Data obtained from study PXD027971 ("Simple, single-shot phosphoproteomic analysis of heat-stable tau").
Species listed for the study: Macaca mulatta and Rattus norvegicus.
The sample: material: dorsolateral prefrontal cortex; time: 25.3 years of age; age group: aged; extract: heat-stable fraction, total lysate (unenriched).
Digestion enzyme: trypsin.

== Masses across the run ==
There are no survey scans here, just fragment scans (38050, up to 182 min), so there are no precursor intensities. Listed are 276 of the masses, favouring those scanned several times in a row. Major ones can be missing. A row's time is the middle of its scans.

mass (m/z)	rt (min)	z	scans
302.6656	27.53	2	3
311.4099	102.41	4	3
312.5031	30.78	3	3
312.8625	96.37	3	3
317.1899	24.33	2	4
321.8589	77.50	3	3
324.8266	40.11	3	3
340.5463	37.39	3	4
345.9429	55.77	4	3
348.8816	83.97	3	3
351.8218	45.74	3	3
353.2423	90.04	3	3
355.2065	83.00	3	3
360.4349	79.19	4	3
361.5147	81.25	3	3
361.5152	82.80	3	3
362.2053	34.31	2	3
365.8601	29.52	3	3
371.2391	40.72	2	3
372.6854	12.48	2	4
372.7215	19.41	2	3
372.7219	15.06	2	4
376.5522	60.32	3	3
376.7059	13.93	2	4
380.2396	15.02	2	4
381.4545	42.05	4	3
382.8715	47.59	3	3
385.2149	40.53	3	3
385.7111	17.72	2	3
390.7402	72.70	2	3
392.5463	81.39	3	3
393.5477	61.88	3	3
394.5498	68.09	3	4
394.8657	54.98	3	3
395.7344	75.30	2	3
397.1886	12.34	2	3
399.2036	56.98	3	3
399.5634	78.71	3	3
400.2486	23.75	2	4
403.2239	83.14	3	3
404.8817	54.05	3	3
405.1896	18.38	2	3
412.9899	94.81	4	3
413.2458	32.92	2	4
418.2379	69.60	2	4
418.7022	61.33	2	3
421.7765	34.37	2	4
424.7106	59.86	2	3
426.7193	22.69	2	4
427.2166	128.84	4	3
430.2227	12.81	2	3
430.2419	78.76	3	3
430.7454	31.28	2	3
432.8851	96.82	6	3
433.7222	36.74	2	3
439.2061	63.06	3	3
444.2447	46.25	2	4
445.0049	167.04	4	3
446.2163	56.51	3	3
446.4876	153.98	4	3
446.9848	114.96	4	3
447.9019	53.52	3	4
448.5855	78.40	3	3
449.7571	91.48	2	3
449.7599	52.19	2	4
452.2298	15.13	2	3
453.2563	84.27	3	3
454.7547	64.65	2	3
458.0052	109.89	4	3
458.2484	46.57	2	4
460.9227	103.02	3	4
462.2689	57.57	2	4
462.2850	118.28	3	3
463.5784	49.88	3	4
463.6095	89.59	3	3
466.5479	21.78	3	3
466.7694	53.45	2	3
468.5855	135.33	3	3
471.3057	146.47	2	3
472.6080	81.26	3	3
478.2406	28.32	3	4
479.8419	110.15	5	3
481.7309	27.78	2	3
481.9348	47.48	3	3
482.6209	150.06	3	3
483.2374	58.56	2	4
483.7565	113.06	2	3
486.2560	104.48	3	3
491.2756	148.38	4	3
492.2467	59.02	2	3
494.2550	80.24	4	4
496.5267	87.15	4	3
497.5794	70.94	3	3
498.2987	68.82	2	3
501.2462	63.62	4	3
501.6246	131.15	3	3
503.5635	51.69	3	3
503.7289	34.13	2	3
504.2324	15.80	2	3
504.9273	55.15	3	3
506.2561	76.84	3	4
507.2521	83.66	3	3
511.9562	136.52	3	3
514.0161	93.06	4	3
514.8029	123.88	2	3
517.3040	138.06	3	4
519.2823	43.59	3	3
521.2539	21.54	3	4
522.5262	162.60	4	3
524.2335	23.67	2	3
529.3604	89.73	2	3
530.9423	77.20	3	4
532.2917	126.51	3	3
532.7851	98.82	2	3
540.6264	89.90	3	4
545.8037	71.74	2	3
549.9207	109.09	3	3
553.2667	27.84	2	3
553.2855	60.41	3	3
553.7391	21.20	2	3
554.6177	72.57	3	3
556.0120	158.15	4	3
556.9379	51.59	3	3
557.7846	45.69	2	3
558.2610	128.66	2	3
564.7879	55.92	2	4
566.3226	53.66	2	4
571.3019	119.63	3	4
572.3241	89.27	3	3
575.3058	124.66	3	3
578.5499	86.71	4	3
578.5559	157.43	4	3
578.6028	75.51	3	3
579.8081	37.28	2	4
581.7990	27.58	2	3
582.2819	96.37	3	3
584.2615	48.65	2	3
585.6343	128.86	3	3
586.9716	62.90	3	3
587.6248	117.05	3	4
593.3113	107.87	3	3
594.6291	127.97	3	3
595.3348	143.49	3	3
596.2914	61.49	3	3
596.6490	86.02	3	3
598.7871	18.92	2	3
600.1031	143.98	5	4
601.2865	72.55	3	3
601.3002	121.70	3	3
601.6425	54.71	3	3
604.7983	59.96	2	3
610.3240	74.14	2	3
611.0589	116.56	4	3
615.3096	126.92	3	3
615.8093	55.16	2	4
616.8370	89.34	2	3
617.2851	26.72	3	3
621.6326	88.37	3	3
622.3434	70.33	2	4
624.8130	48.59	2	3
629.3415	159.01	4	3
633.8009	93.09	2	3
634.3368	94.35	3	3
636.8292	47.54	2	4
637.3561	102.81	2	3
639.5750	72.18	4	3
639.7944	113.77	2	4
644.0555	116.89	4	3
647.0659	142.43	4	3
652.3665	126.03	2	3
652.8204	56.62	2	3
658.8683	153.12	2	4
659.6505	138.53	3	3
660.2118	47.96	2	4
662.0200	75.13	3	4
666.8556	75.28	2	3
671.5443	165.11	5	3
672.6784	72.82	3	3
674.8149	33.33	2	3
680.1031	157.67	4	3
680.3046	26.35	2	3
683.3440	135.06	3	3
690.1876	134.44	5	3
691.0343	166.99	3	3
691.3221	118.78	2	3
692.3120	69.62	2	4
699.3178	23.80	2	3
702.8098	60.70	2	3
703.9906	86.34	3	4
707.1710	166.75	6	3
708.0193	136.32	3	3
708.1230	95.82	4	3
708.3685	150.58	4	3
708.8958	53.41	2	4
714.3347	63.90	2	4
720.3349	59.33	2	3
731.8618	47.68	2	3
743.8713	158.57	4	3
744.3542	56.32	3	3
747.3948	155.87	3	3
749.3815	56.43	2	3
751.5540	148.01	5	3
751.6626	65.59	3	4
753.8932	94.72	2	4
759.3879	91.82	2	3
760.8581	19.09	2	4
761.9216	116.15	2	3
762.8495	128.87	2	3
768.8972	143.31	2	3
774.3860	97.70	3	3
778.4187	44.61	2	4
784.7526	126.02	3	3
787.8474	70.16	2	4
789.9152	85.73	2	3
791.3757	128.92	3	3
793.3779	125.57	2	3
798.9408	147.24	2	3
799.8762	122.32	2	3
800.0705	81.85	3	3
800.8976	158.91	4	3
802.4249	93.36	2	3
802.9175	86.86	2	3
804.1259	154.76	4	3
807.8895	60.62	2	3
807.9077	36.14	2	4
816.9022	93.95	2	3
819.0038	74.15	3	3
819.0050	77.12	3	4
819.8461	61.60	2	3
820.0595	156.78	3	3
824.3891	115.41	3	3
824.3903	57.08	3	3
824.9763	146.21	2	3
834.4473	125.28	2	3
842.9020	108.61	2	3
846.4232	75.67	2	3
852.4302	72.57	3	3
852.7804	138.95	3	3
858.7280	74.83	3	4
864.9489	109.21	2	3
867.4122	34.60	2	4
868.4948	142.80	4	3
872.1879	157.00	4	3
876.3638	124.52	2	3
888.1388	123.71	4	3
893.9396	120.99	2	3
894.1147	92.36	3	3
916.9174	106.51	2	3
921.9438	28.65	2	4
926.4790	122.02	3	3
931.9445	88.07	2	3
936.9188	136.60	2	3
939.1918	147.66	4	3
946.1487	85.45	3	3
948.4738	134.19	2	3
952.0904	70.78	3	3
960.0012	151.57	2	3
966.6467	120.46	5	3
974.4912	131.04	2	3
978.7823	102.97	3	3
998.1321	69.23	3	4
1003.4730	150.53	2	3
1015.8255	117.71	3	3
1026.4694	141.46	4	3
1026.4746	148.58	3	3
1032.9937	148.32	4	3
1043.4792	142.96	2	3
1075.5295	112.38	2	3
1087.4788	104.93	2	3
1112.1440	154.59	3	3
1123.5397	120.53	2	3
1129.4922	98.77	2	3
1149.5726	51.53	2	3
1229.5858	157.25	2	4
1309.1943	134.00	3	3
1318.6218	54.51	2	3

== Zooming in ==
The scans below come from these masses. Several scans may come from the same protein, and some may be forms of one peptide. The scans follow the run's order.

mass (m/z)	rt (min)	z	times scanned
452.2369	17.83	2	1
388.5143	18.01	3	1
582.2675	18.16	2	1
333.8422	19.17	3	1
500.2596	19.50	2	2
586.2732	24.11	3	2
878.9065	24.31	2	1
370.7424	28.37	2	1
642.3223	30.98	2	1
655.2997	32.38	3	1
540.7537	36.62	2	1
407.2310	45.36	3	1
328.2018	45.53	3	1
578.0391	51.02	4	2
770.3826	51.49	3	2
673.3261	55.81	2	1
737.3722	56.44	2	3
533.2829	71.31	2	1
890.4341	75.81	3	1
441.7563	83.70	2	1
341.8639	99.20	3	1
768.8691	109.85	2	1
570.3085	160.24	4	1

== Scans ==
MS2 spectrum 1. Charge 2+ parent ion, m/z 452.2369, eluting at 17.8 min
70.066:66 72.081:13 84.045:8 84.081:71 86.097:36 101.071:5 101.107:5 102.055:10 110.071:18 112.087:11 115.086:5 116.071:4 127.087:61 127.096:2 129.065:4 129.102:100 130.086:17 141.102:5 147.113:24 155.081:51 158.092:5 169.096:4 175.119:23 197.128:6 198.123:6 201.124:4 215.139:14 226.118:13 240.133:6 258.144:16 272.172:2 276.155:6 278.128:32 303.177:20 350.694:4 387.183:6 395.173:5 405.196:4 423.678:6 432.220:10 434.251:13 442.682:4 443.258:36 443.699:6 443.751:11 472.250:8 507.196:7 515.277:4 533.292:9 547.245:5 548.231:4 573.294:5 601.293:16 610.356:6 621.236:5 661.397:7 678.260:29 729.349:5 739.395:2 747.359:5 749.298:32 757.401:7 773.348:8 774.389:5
Call: LSRDEQR
Assignment confidence: near certain, 99%
Peak labels:
175.119,y1
303.177,y2
432.220,y3
547.245,y4
201.124,b2
472.250,b4
601.293,b5
729.349,b6
158.092,y1-NH3
773.348,y6-NH3
387.183,y6-NH3++
573.294,a5
84.045,imm. E-H2O
86.097,imm. L/I
101.071,imm. Q
102.055,imm. E
112.087,imm. R-NH3

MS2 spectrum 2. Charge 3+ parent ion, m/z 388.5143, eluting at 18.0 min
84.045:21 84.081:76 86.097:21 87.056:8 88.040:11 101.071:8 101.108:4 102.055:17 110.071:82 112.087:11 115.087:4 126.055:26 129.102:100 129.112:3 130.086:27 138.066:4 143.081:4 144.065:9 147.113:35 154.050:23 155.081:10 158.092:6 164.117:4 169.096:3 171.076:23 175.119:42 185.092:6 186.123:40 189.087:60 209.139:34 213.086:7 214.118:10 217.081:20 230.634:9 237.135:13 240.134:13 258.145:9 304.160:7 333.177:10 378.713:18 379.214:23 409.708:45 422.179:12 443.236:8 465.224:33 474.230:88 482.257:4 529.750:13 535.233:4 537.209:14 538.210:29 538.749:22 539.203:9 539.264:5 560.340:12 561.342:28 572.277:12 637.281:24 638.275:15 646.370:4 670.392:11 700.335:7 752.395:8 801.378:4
Call: SEETQERER
Assignment confidence: near certain, 99%
Peak labels:
175.119,y1
304.160,y2
230.634,y3++
409.708,y6++
474.230,y7++
538.749,y8++
217.081,b2
158.092,y1-NH3
443.236,y3-NH3
572.277,y4-NH3
700.335,y5-NH3
801.378,y6-NH3
465.224,y7-H2O++
529.750,y8-H2O++
422.179,b7-NH3++
189.087,a2
84.045,imm. E-H2O
101.071,imm. Q
102.055,imm. E
112.087,imm. R-NH3
129.112,imm. R

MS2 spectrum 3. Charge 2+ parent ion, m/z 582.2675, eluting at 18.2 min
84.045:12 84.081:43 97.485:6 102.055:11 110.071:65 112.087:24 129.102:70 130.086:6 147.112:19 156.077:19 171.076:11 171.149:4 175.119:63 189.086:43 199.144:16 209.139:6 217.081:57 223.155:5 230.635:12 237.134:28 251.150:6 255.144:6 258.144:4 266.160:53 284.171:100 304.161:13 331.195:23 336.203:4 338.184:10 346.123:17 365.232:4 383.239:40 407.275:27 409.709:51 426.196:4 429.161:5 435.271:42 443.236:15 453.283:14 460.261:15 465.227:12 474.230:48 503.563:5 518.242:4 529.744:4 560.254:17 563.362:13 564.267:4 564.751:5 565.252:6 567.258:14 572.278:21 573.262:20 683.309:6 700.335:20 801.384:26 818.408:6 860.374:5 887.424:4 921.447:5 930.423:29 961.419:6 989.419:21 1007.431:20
Same neutral mass as scan 2, in a different charge state and at about the same time. The peaks in common include that scan's b2, y1, y2, y6++ and y7++.
Call: SEETQERER
Assignment confidence: near certain, 98%
Peak labels:
175.119,y1
304.161,y2
460.261,y3
818.408,y6
409.709,y6++
474.230,y7++
217.081,b2
346.123,b3
860.374,b7
989.419,b8
443.236,y3-NH3
572.278,y4-NH3
700.335,y5-NH3
801.384,y6-NH3
930.423,y7-NH3
465.227,y7-H2O++
529.744,y8-H2O++
429.161,b4-H2O
189.086,a2
961.419,a8
573.262,precursor-H2O++
84.045,imm. E-H2O
102.055,imm. E
112.087,imm. R-NH3

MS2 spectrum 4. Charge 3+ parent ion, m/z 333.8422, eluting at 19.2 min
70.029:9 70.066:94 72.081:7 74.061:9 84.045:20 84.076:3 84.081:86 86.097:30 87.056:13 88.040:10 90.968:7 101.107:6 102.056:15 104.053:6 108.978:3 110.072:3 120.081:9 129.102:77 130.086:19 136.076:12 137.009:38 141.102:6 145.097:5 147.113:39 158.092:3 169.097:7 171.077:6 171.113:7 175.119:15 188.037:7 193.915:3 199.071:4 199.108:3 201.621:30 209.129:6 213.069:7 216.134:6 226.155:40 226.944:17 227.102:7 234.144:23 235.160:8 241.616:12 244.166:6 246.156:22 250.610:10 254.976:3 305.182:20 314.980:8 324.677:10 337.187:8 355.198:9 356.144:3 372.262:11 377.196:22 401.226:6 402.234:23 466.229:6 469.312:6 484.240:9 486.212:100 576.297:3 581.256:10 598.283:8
Call: KPEENPASK
Assignment confidence: near certain, 99%
Peak labels:
147.113,y1
74.061,y1++
234.144,y2
305.182,y3
402.234,y4
201.621,y4++
226.155,b2
355.198,b3
484.240,b4
598.283,b5
129.102,y1-H2O
130.086,y1-NH3
216.134,y2-H2O
209.129,b2-NH3
337.187,b3-H2O
169.097,b3-H2O++
466.229,b4-H2O
581.256,b5-NH3
101.107,a1
356.144,PEE internal
70.066,imm. P
84.045,imm. E-H2O
84.081,imm. K-NH3
87.056,imm. N
102.056,imm. E

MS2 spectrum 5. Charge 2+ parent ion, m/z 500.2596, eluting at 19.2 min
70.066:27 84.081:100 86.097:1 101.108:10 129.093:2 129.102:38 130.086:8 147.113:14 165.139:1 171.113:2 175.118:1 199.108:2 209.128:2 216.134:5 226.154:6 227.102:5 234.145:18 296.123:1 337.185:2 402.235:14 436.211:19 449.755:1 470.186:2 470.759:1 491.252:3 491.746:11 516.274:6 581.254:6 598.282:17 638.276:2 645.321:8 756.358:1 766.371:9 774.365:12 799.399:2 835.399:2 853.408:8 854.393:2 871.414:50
Same neutral mass as scan 4, at another charge and at about the same time. Shared peaks include that scan's b2, b5, y1, y2 and y4.
Call: KPEENPASK
Assignment confidence: near certain, 99%
Peak labels:
147.113,y1
234.145,y2
402.235,y4
516.274,y5
645.321,y6
774.365,y7
871.414,y8
436.211,y8++
226.154,b2
598.282,b5
766.371,b7
853.408,b8
129.102,y1-H2O
130.086,y1-NH3
216.134,y2-H2O
756.358,y7-H2O
854.393,y8-NH3
209.128,b2-NH3
337.185,b3-H2O
581.254,b5-NH3
835.399,b8-H2O
101.108,a1
491.252,precursor-H2O++
491.746,precursor-NH3++
199.108,PE-CO internal
227.102,PE internal
470.186,PEEN internal
638.276,PEENPA internal
70.066,imm. P
84.081,imm. K-NH3

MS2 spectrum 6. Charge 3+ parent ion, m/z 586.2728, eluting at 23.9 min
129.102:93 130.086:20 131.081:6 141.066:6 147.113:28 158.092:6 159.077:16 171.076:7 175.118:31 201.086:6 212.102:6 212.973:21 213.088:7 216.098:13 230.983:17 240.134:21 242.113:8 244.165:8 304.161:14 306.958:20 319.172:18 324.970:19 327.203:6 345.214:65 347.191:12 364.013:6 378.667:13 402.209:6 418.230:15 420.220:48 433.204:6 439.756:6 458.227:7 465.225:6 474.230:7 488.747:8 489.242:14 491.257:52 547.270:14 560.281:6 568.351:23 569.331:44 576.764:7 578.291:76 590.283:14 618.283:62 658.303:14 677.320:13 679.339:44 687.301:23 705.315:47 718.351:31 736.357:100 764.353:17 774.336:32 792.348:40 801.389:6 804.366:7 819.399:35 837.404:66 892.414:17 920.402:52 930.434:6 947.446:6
Call: SRTGSESSQTGTSATSGR
Assignment confidence: near certain, 99%
Peak labels:
175.118,y1
319.172,y3
420.220,y4
491.257,y5
578.291,y6
679.339,y7
736.357,y8
837.404,y9
402.209,b4
489.242,b5
618.283,b6
705.315,b7
792.348,b8
920.402,b9
158.092,y1-NH3
474.230,y5-NH3
560.281,y6-H2O
718.351,y8-H2O
819.399,y9-H2O
947.446,y10-H2O
687.301,b7-H2O
774.336,b8-H2O
677.320,a7
764.353,a8
892.414,a9
131.081,TG-CO internal
141.066,TG-H2O internal
159.077,TG internal
216.098,SQ internal

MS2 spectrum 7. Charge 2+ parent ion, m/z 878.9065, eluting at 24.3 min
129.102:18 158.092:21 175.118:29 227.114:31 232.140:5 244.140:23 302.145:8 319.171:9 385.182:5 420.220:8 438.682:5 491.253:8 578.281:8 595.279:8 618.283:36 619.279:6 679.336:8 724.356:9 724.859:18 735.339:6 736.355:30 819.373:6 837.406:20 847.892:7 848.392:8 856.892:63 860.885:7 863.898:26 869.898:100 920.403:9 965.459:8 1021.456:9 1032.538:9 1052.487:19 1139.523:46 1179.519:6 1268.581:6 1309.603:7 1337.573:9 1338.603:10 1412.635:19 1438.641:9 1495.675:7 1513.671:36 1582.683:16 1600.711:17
The same neutral mass as scan 6, at another charge and at about the same time. Shared peaks include scan 6's y1, y3, y4, y5, y6, y7, y8 and y9.
Call: SRTGSESSQTGTSATSGR
Assignment confidence: near certain, 99%
Peak labels:
175.118,y1
232.140,y2
319.171,y3
420.220,y4
491.253,y5
578.281,y6
679.336,y7
736.355,y8
837.406,y9
965.459,y10
1052.487,y11
1139.523,y12
1268.581,y13
1412.635,y15
1513.671,y16
244.140,b2
618.283,b6
920.403,b9
1021.456,b10
1179.519,b12
1337.573,b14
1438.641,b15
1582.683,b17
158.092,y1-NH3
302.145,y3-NH3
1495.675,y16-H2O
227.114,b2-NH3
385.182,b4-NH3
869.898,precursor-H2O++

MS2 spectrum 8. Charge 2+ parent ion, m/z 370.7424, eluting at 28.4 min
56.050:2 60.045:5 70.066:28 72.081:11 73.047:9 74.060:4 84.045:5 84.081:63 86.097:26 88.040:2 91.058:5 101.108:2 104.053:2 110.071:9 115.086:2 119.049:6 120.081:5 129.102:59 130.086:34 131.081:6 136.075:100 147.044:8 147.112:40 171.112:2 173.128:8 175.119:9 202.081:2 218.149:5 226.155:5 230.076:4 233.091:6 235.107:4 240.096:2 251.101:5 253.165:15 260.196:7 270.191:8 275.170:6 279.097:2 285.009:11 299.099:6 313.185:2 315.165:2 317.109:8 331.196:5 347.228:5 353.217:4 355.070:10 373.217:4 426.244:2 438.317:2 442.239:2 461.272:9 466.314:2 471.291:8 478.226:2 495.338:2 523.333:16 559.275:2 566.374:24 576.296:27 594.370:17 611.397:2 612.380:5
Call: LRPVGAK
Assignment confidence: very likely, 95%
Peak labels:
147.112,y1
218.149,y2
275.170,y3
471.291,y5
270.191,b2
466.314,b4
523.333,b5
594.370,b6
129.102,y1-H2O
130.086,y1-NH3
253.165,b2-NH3
438.317,a4
495.338,a5
566.374,a6
70.066,imm. P
72.081,imm. V
84.081,imm. K-NH3
86.097,imm. L/I
101.108,imm. K

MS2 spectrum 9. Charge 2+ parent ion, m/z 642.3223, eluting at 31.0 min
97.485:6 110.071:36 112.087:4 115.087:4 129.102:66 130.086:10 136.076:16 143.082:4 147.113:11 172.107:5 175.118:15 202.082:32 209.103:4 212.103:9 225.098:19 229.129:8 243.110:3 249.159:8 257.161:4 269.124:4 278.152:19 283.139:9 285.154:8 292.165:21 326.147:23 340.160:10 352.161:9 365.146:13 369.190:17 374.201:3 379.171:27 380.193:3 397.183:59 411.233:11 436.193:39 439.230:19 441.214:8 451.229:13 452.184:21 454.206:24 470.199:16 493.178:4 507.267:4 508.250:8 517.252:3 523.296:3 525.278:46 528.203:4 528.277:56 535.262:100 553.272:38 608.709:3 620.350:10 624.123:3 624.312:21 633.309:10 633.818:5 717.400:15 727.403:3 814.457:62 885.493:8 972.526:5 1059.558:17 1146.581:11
Call: HSSSAPPPPPPGR
Assignment confidence: very likely, 90%
Peak labels:
175.118,y1
523.296,y5
620.350,y6
717.400,y7
814.457,y8
885.493,y9
972.526,y10
1059.558,y11
1146.581,y12
225.098,b2
470.199,b5
452.184,b5-H2O
633.818,precursor-NH3++
292.165,PPP internal
110.071,imm. H
112.087,imm. R-NH3

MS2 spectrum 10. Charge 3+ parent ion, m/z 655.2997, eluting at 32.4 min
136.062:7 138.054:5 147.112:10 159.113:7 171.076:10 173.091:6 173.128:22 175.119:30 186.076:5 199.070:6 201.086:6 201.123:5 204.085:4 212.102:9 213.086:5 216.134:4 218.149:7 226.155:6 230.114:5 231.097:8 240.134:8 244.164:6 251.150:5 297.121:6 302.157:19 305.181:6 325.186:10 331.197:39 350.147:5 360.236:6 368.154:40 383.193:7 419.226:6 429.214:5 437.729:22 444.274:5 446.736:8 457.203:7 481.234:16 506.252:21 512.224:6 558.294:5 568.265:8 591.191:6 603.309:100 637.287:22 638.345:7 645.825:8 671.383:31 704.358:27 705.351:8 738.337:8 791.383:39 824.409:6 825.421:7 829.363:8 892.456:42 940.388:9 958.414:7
Call: TEHISSSSENTSTPSSNAK
Assignment confidence: near certain, 99%
Peak labels:
147.112,y1
218.149,y2
419.226,y4
506.252,y5
603.309,y6
302.157,y6++
704.358,y7
791.383,y8
231.097,b2
368.154,b3
481.234,b4
568.265,b5
829.363,b8
958.414,b9
201.123,y2-NH3
213.086,b2-H2O
350.147,b3-H2O
637.287,b6-H2O
940.388,b9-H2O
251.150,HI internal
457.203,PSSNA internal

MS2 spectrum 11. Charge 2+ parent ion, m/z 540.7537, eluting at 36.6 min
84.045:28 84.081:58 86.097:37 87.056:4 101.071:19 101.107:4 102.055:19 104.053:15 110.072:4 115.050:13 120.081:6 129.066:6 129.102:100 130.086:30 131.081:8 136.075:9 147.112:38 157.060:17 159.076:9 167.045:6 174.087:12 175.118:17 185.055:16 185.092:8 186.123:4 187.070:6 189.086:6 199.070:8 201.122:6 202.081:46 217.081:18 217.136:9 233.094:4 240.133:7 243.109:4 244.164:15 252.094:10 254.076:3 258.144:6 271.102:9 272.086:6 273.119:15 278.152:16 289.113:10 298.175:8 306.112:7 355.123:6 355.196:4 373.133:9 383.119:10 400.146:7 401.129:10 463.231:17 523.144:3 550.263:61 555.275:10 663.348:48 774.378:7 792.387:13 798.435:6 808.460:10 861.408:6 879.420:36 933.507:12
Call: SNSEISGQMK
Assignment confidence: near certain, 99%
Peak labels:
147.112,y1
278.152,y2
463.231,y4
550.263,y5
663.348,y6
792.387,y7
879.420,y8
202.081,b2
289.113,b3
129.102,y1-H2O
130.086,y1-NH3
774.378,y7-H2O
861.408,y8-H2O
185.055,b2-NH3
271.102,b3-H2O
272.086,b3-NH3
400.146,b4-H2O
401.129,b4-NH3
174.087,a2
189.086,SE-CO internal
199.070,SE-H2O internal
201.122,IS internal
217.081,SE internal
240.133,ISG-H2O internal
258.144,ISG internal
273.119,SGQ internal
84.045,imm. E-H2O
84.081,imm. K-NH3
86.097,imm. L/I
87.056,imm. N
101.071,imm. Q
101.107,imm. K
102.055,imm. E
104.053,imm. M

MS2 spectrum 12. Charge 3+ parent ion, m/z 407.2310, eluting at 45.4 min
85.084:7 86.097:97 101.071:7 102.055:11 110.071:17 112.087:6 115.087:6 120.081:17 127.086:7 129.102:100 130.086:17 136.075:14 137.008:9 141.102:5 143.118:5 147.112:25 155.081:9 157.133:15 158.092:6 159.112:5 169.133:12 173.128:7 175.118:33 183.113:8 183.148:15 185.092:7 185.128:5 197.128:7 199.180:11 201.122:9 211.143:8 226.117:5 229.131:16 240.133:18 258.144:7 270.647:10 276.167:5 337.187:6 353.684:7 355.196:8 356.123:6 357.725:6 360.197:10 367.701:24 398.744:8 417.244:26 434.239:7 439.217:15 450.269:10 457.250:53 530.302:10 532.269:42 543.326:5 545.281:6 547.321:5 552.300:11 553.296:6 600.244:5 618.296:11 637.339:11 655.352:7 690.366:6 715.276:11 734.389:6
Call: EKPLPPTPGQR
Assignment confidence: near certain, 99%
Peak labels:
175.118,y1
360.197,y3
457.250,y4
229.131,y4++
655.352,y6
258.144,b2
355.196,b3
158.092,y1-NH3
270.647,y5-H2O++
637.339,y6-H2O
734.389,y7-H2O
367.701,y7-H2O++
240.133,b2-H2O
337.187,b3-H2O
450.269,b4-H2O
547.321,b5-H2O
102.055,a1
86.097,imm. L/I
101.071,imm. Q
112.087,imm. R-NH3

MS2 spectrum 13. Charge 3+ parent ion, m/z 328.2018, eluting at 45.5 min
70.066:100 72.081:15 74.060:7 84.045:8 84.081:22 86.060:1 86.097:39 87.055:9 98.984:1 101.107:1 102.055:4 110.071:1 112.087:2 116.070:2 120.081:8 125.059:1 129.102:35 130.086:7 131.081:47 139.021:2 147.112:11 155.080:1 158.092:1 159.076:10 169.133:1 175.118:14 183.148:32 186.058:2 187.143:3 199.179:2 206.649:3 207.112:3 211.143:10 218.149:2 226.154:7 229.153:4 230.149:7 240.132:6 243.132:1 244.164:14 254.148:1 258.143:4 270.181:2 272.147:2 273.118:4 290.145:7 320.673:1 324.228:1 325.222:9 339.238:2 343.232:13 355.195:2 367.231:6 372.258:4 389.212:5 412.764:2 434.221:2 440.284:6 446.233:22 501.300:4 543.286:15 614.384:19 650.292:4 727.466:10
Call: SAPILEKPK
Assignment confidence: near certain, 99%
Peak labels:
147.112,y1
74.060,y1++
244.164,y2
372.258,y3
501.300,y4
614.384,y5
727.466,y6
412.764,y7++
159.076,b2
129.102,y1-H2O
130.086,y1-NH3
226.154,y2-H2O
131.081,a2
183.148,PI-CO internal
211.143,PI internal
240.132,EK-H2O internal
243.132,LE internal
258.143,EK internal
324.228,PIL internal
355.195,EKP internal
70.066,imm. P
84.045,imm. E-H2O
84.081,imm. K-NH3
86.097,imm. L/I
101.107,imm. K
102.055,imm. E
Likely interfering peptide: TKLPPGVDR, 3+, precursor 328.19. Ions: y1 175.118, b2 230.149, y2 290.145, b3 343.232, y3 389.212, b4 440.284, y4 446.233, y5 543.286

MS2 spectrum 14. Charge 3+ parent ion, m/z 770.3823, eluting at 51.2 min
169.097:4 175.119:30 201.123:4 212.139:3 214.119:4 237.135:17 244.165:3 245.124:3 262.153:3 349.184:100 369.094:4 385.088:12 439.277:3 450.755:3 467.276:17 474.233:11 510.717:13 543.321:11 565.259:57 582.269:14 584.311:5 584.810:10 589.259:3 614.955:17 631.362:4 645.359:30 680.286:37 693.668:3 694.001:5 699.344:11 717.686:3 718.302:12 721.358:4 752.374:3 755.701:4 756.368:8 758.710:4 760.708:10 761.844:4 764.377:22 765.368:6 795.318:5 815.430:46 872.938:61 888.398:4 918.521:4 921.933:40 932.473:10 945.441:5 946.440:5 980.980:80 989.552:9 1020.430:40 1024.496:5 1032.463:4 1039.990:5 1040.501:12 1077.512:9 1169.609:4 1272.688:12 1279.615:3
Call: AAAPRPPVSAASGRPQDDTDSSR
Assignment confidence: near certain, 99%
Peak labels:
175.119,y1
262.153,y2
349.184,y3
565.259,y5
680.286,y6
795.318,y7
1020.430,y9
510.717,y9++
921.933,y18++
699.344,y20+++
214.119,b3
467.276,b5
918.521,b10
989.552,b11
645.359,b14++
815.430,b17++
872.938,b18++
980.980,b20++
1024.496,b21++
245.124,y2-NH3
1039.990,y20-NH3++
450.755,b10-H2O++
1272.688,b14-NH3
439.277,a5
764.377,precursor-H2O+++
169.097,AP internal
1040.501,y20-NH3++ iso1

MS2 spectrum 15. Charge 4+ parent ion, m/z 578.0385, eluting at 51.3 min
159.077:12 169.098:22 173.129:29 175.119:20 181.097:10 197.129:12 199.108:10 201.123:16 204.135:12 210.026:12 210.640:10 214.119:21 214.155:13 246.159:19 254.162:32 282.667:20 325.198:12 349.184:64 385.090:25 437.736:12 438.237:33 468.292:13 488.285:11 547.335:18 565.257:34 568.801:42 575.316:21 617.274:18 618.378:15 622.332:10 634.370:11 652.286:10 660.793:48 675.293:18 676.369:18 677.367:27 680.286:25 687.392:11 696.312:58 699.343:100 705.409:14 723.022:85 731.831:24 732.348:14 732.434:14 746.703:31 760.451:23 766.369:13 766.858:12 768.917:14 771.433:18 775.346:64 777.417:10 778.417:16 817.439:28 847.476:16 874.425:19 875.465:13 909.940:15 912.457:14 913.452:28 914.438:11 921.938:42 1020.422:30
Same neutral mass as scan 14, at another charge and at about the same time. The peaks in common include that scan's b3, y1, y3, y5, y6, y9, y18++ and y20+++.
Call: AAAPRPPVSAASGRPQDDTDSSR
Assignment confidence: near certain, 99%
Peak labels:
175.119,y1
349.184,y3
565.257,y5
680.286,y6
1020.422,y9
617.274,y11++
660.793,y12++
696.312,y13++
731.831,y14++
775.346,y15++
921.938,y18++
699.343,y20+++
723.022,y21+++
746.703,y22+++
214.119,b3
282.667,b6++
760.451,b8
847.476,b9
652.286,y12-NH3++
159.077,SA internal
169.098,AP internal
197.129,PV internal
254.162,PR internal
325.198,APR internal
547.335,PRPPV internal
634.370,PRPPVS internal

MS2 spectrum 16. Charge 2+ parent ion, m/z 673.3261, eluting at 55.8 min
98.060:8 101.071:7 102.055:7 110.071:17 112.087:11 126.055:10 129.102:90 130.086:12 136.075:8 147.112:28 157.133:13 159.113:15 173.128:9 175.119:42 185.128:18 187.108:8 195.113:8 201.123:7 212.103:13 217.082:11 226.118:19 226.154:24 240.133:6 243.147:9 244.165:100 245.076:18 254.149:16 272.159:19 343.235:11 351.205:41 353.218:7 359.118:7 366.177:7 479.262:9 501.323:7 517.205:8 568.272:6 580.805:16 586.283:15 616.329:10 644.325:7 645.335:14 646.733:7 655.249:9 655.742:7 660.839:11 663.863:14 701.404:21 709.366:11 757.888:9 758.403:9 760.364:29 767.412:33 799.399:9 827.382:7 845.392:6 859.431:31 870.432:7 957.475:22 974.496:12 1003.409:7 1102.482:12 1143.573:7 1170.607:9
Call: DENKVDGMNVPK
Assignment confidence: near certain, 99%
Peak labels:
147.112,y1
244.165,y2
343.235,y3
645.335,y6
760.364,y7
859.431,y8
245.076,b2
359.118,b3
586.283,b5
1003.409,b9
1102.482,b10
129.102,y1-H2O
130.086,y1-NH3
226.154,y2-H2O
568.272,b5-H2O
217.082,a2
102.055,imm. E

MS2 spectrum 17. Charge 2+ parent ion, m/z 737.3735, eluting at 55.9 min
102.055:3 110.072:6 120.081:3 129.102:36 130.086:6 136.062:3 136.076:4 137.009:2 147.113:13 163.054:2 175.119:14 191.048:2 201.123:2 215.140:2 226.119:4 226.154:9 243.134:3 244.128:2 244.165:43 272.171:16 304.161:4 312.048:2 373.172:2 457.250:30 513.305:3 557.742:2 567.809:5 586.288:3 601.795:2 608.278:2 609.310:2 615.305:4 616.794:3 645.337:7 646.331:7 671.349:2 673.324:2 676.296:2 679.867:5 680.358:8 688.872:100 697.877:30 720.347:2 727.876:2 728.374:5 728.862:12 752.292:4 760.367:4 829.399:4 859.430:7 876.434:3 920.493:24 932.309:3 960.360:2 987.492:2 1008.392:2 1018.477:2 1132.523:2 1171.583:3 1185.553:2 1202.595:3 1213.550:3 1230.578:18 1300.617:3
Relative to scan 16, the neutral mass is about 128.09 Da heavier. Shared peaks include that scan's y1, y2, y6, y7 and y8. Shifted by that mass: that scan's b2 to 373.172 (b3 here), b10 to 1230.578 (b11 here).
Call: KDENKVDGMNVPK
Assignment confidence: near certain, 99%
Peak labels:
147.113,y1
244.165,y2
645.337,y6
760.367,y7
859.430,y8
673.324,y12++
244.128,b2
373.172,b3
615.305,b5
829.399,b7
1230.578,b11
129.102,y1-H2O
130.086,y1-NH3
226.154,y2-H2O
226.119,b2-H2O
557.742,b10-NH3++
1213.550,b11-NH3
728.374,precursor-H2O++
728.862,precursor-NH3++
102.055,imm. E

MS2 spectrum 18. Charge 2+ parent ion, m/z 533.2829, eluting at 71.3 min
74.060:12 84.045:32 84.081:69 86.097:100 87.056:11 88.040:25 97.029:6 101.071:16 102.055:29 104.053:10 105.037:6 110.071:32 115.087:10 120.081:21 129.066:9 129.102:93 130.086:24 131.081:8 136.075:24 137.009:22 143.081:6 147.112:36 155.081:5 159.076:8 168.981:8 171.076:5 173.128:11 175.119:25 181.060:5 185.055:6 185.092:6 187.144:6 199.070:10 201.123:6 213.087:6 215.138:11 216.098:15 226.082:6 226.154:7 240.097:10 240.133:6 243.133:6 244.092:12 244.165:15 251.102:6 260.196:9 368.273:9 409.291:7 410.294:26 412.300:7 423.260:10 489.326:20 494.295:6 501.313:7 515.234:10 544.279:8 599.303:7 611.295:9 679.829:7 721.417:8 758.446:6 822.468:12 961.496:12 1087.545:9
Call: NETNLAYLK
Assignment confidence: near certain, 99%
Peak labels:
147.112,y1
260.196,y2
423.260,y3
494.295,y4
721.417,y6
822.468,y7
244.092,b2
129.102,y1-H2O
130.086,y1-NH3
226.082,b2-H2O
87.056,a1
216.098,a2
74.060,imm. T
84.045,imm. E-H2O
84.081,imm. K-NH3
86.097,imm. L/I
102.055,imm. E
136.075,imm. Y

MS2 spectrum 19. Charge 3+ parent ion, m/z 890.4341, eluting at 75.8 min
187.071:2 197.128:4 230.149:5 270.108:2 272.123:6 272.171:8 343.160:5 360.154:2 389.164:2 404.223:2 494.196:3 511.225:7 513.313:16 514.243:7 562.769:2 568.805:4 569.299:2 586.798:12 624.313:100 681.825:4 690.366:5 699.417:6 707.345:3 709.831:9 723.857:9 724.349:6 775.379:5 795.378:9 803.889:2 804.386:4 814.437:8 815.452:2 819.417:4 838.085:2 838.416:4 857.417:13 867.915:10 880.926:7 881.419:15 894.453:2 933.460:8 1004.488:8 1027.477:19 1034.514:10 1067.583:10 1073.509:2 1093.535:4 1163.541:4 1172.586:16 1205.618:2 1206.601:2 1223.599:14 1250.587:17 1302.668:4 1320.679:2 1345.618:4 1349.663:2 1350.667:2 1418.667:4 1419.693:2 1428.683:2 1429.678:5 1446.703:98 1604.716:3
Call: GTETKPGQNNPVPVSETNESSIVER
Assignment confidence: very likely, 90%
Peak labels:
690.366,y6
819.417,y7
933.460,y8
1034.514,y9
1163.541,y10
1250.587,y11
1349.663,y12
1446.703,y13
723.857,y13++
389.164,b4
1027.477,b10
514.243,b10++
562.769,b11++
1223.599,b12
1428.683,y13-H2O
1429.678,y13-NH3
270.108,b3-H2O
511.225,PGQNN internal
1350.667,y12 iso1

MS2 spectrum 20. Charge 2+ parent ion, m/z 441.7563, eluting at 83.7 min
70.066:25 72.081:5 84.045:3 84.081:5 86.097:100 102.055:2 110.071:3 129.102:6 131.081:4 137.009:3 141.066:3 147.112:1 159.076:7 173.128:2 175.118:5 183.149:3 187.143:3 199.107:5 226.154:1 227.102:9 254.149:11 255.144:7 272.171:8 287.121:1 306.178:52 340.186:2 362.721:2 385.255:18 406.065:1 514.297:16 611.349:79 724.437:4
Call: ASLPELPR
Assignment confidence: near certain, 99%
Peak labels:
175.118,y1
272.171,y2
385.255,y3
514.297,y4
306.178,y5++
724.437,y6
362.721,y6++
159.076,b2
255.144,y2-NH3
141.066,b2-H2O
254.149,b3-H2O
131.081,a2
199.107,PE-CO internal
227.102,PE internal
340.186,LPE internal
70.066,imm. P
84.045,imm. E-H2O
86.097,imm. L/I
102.055,imm. E

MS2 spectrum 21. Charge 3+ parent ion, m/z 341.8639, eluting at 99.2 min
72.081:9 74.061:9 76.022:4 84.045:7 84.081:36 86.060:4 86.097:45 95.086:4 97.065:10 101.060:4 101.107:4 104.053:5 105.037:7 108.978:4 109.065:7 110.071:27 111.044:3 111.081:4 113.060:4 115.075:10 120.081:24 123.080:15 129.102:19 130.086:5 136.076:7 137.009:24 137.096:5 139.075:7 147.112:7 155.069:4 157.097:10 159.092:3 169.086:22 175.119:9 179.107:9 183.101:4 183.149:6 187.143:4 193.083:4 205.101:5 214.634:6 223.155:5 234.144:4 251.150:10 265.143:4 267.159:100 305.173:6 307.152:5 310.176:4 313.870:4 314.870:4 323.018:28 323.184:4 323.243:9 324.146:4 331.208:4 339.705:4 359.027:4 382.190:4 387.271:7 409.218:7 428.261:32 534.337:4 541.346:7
Call: TMIHIPGVR
Assignment confidence: near certain, 99%
Peak labels:
175.119,y1
331.208,y3
428.261,y4
214.634,y4++
541.346,y5
339.705,y6++
74.061,a1
205.101,a2
382.190,MIH internal
72.081,imm. V
86.097,imm. L/I
104.053,imm. M
110.071,imm. H

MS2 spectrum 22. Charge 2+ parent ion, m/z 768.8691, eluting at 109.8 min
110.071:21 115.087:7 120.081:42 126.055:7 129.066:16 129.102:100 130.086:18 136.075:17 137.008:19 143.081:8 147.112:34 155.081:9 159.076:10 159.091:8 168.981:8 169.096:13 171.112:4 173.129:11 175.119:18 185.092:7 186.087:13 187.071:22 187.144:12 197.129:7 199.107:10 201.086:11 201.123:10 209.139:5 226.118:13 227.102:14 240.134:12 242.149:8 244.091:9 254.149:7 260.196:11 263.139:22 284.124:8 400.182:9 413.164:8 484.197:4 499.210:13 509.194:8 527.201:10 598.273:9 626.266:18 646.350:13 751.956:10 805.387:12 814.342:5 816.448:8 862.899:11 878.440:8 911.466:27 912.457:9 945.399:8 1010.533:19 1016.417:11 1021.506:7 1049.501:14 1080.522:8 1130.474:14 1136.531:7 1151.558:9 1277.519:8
Call: GAPAEEAEFYDPLK
Assignment confidence: long shot, 35%
Also possible: other (likely, 65%)
Peak labels:
147.112,y1
260.196,y2
129.066,b2
226.118,b3
1277.519,b12
129.102,y1-H2O
130.086,y1-NH3
240.134,APA internal
120.081,imm. F
136.075,imm. Y

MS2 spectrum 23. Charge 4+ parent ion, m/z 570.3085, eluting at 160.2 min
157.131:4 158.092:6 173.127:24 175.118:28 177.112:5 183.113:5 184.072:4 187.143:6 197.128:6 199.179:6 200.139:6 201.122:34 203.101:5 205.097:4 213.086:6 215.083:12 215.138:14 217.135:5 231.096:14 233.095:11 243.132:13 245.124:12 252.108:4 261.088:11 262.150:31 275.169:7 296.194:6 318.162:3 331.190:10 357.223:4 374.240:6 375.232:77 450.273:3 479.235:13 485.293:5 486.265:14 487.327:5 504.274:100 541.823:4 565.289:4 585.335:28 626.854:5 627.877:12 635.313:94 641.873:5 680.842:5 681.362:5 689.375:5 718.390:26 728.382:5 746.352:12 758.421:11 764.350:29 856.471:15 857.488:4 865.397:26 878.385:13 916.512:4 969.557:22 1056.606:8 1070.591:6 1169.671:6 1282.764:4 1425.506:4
Call: VTIKKEDLELIMTEMEISR
Assignment confidence: near certain, 99%
Peak labels:
175.118,y1
262.150,y2
375.232,y3
504.274,y4
635.313,y5
318.162,y5++
764.350,y6
865.397,y7
201.122,b2
1056.606,b9
1169.671,b10
585.335,b10++
1282.764,b11
641.873,b11++
158.092,y1-NH3
245.124,y2-NH3
357.223,y3-H2O
486.265,y4-H2O
746.352,y6-H2O
183.113,b2-H2O
296.194,b3-H2O
173.127,a2
187.143,TI-CO internal
197.128,TI-H2O internal
203.101,TE-CO internal
205.097,MT-CO internal
213.086,TE-H2O internal
215.083,MT-H2O internal
215.138,TI internal
231.096,TE internal
233.095,MT internal
243.132,LE internal
261.088,EM internal

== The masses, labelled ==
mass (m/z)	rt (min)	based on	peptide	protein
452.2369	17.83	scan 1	LSRDEQR	WIPF2
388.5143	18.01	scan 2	SEETQERER	EIF4B
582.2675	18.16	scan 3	SEETQERER	EIF4B
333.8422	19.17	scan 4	KPEENPASK	EIF4B
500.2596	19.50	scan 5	KPEENPASK	EIF4B
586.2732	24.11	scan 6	SRTGSESSQTGTSATSGR	EIF4B
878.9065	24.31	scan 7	SRTGSESSQTGTSATSGR	EIF4B
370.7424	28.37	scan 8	LRPVGAK	WIPF2
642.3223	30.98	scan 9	HSSSAPPPPPPGR	WIPF2
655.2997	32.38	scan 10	TEHISSSSENTSTPSSNAK	Adenomatous polyposis coli protein (G7MVJ3)
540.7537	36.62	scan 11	SNSEISGQMK	Adenomatous polyposis coli protein (G7MVJ3)
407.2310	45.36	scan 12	EKPLPPTPGQR	WIPF2
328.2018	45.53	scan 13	SAPILEKPK	WIPF2
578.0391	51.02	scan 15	AAAPRPPVSAASGRPQDDTDSSR	WIPF2
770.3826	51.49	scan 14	AAAPRPPVSAASGRPQDDTDSSR	WIPF2
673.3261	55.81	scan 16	DENKVDGMNVPK	EIF4B
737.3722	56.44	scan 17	KDENKVDGMNVPK	EIF4B
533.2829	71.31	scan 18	NETNLAYLK	NYAP2
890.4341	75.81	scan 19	GTETKPGQNNPVPVSETNESSIVER	Adenomatous polyposis coli protein (G7MVJ3)
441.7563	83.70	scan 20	ASLPELPR	WIPF2
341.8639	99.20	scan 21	TMIHIPGVR	Adenomatous polyposis coli protein (G7MVJ3)
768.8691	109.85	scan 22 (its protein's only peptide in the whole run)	GAPAEEAEFYDPLK (only a guess)	KLHL23, if the peptide is right (rests on one peptide)
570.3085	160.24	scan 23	VTIKKEDLELIMTEMEISR	HYPK

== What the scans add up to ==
- Scans 1, 8, 9, 12, 13, 14, 15 and 20: 7 peptides of WAS/WASL-interacting protein family member 2 (WIPF2, G7NI88). These scans cover residues 29-35, 60-68, 95-101, 120-150, 172-184 and 206-216 of its 440 residues.
- Scans 2, 3, 4, 5, 6, 7, 16 and 17: 5 peptides of Eukaryotic translation initiation factor 4B (EIF4B, I0FPS4). These scans cover residues 405-431, 526-538 and 579-587 of its 612 residues.
- Scans 10, 11, 19 and 21: 4 peptides of Adenomatous polyposis coli protein (EGK_16751, G7MVJ3). These scans cover residues 1302-1320, 2300-2309, 2324-2332 and 2829-2853 of its 2937 residues.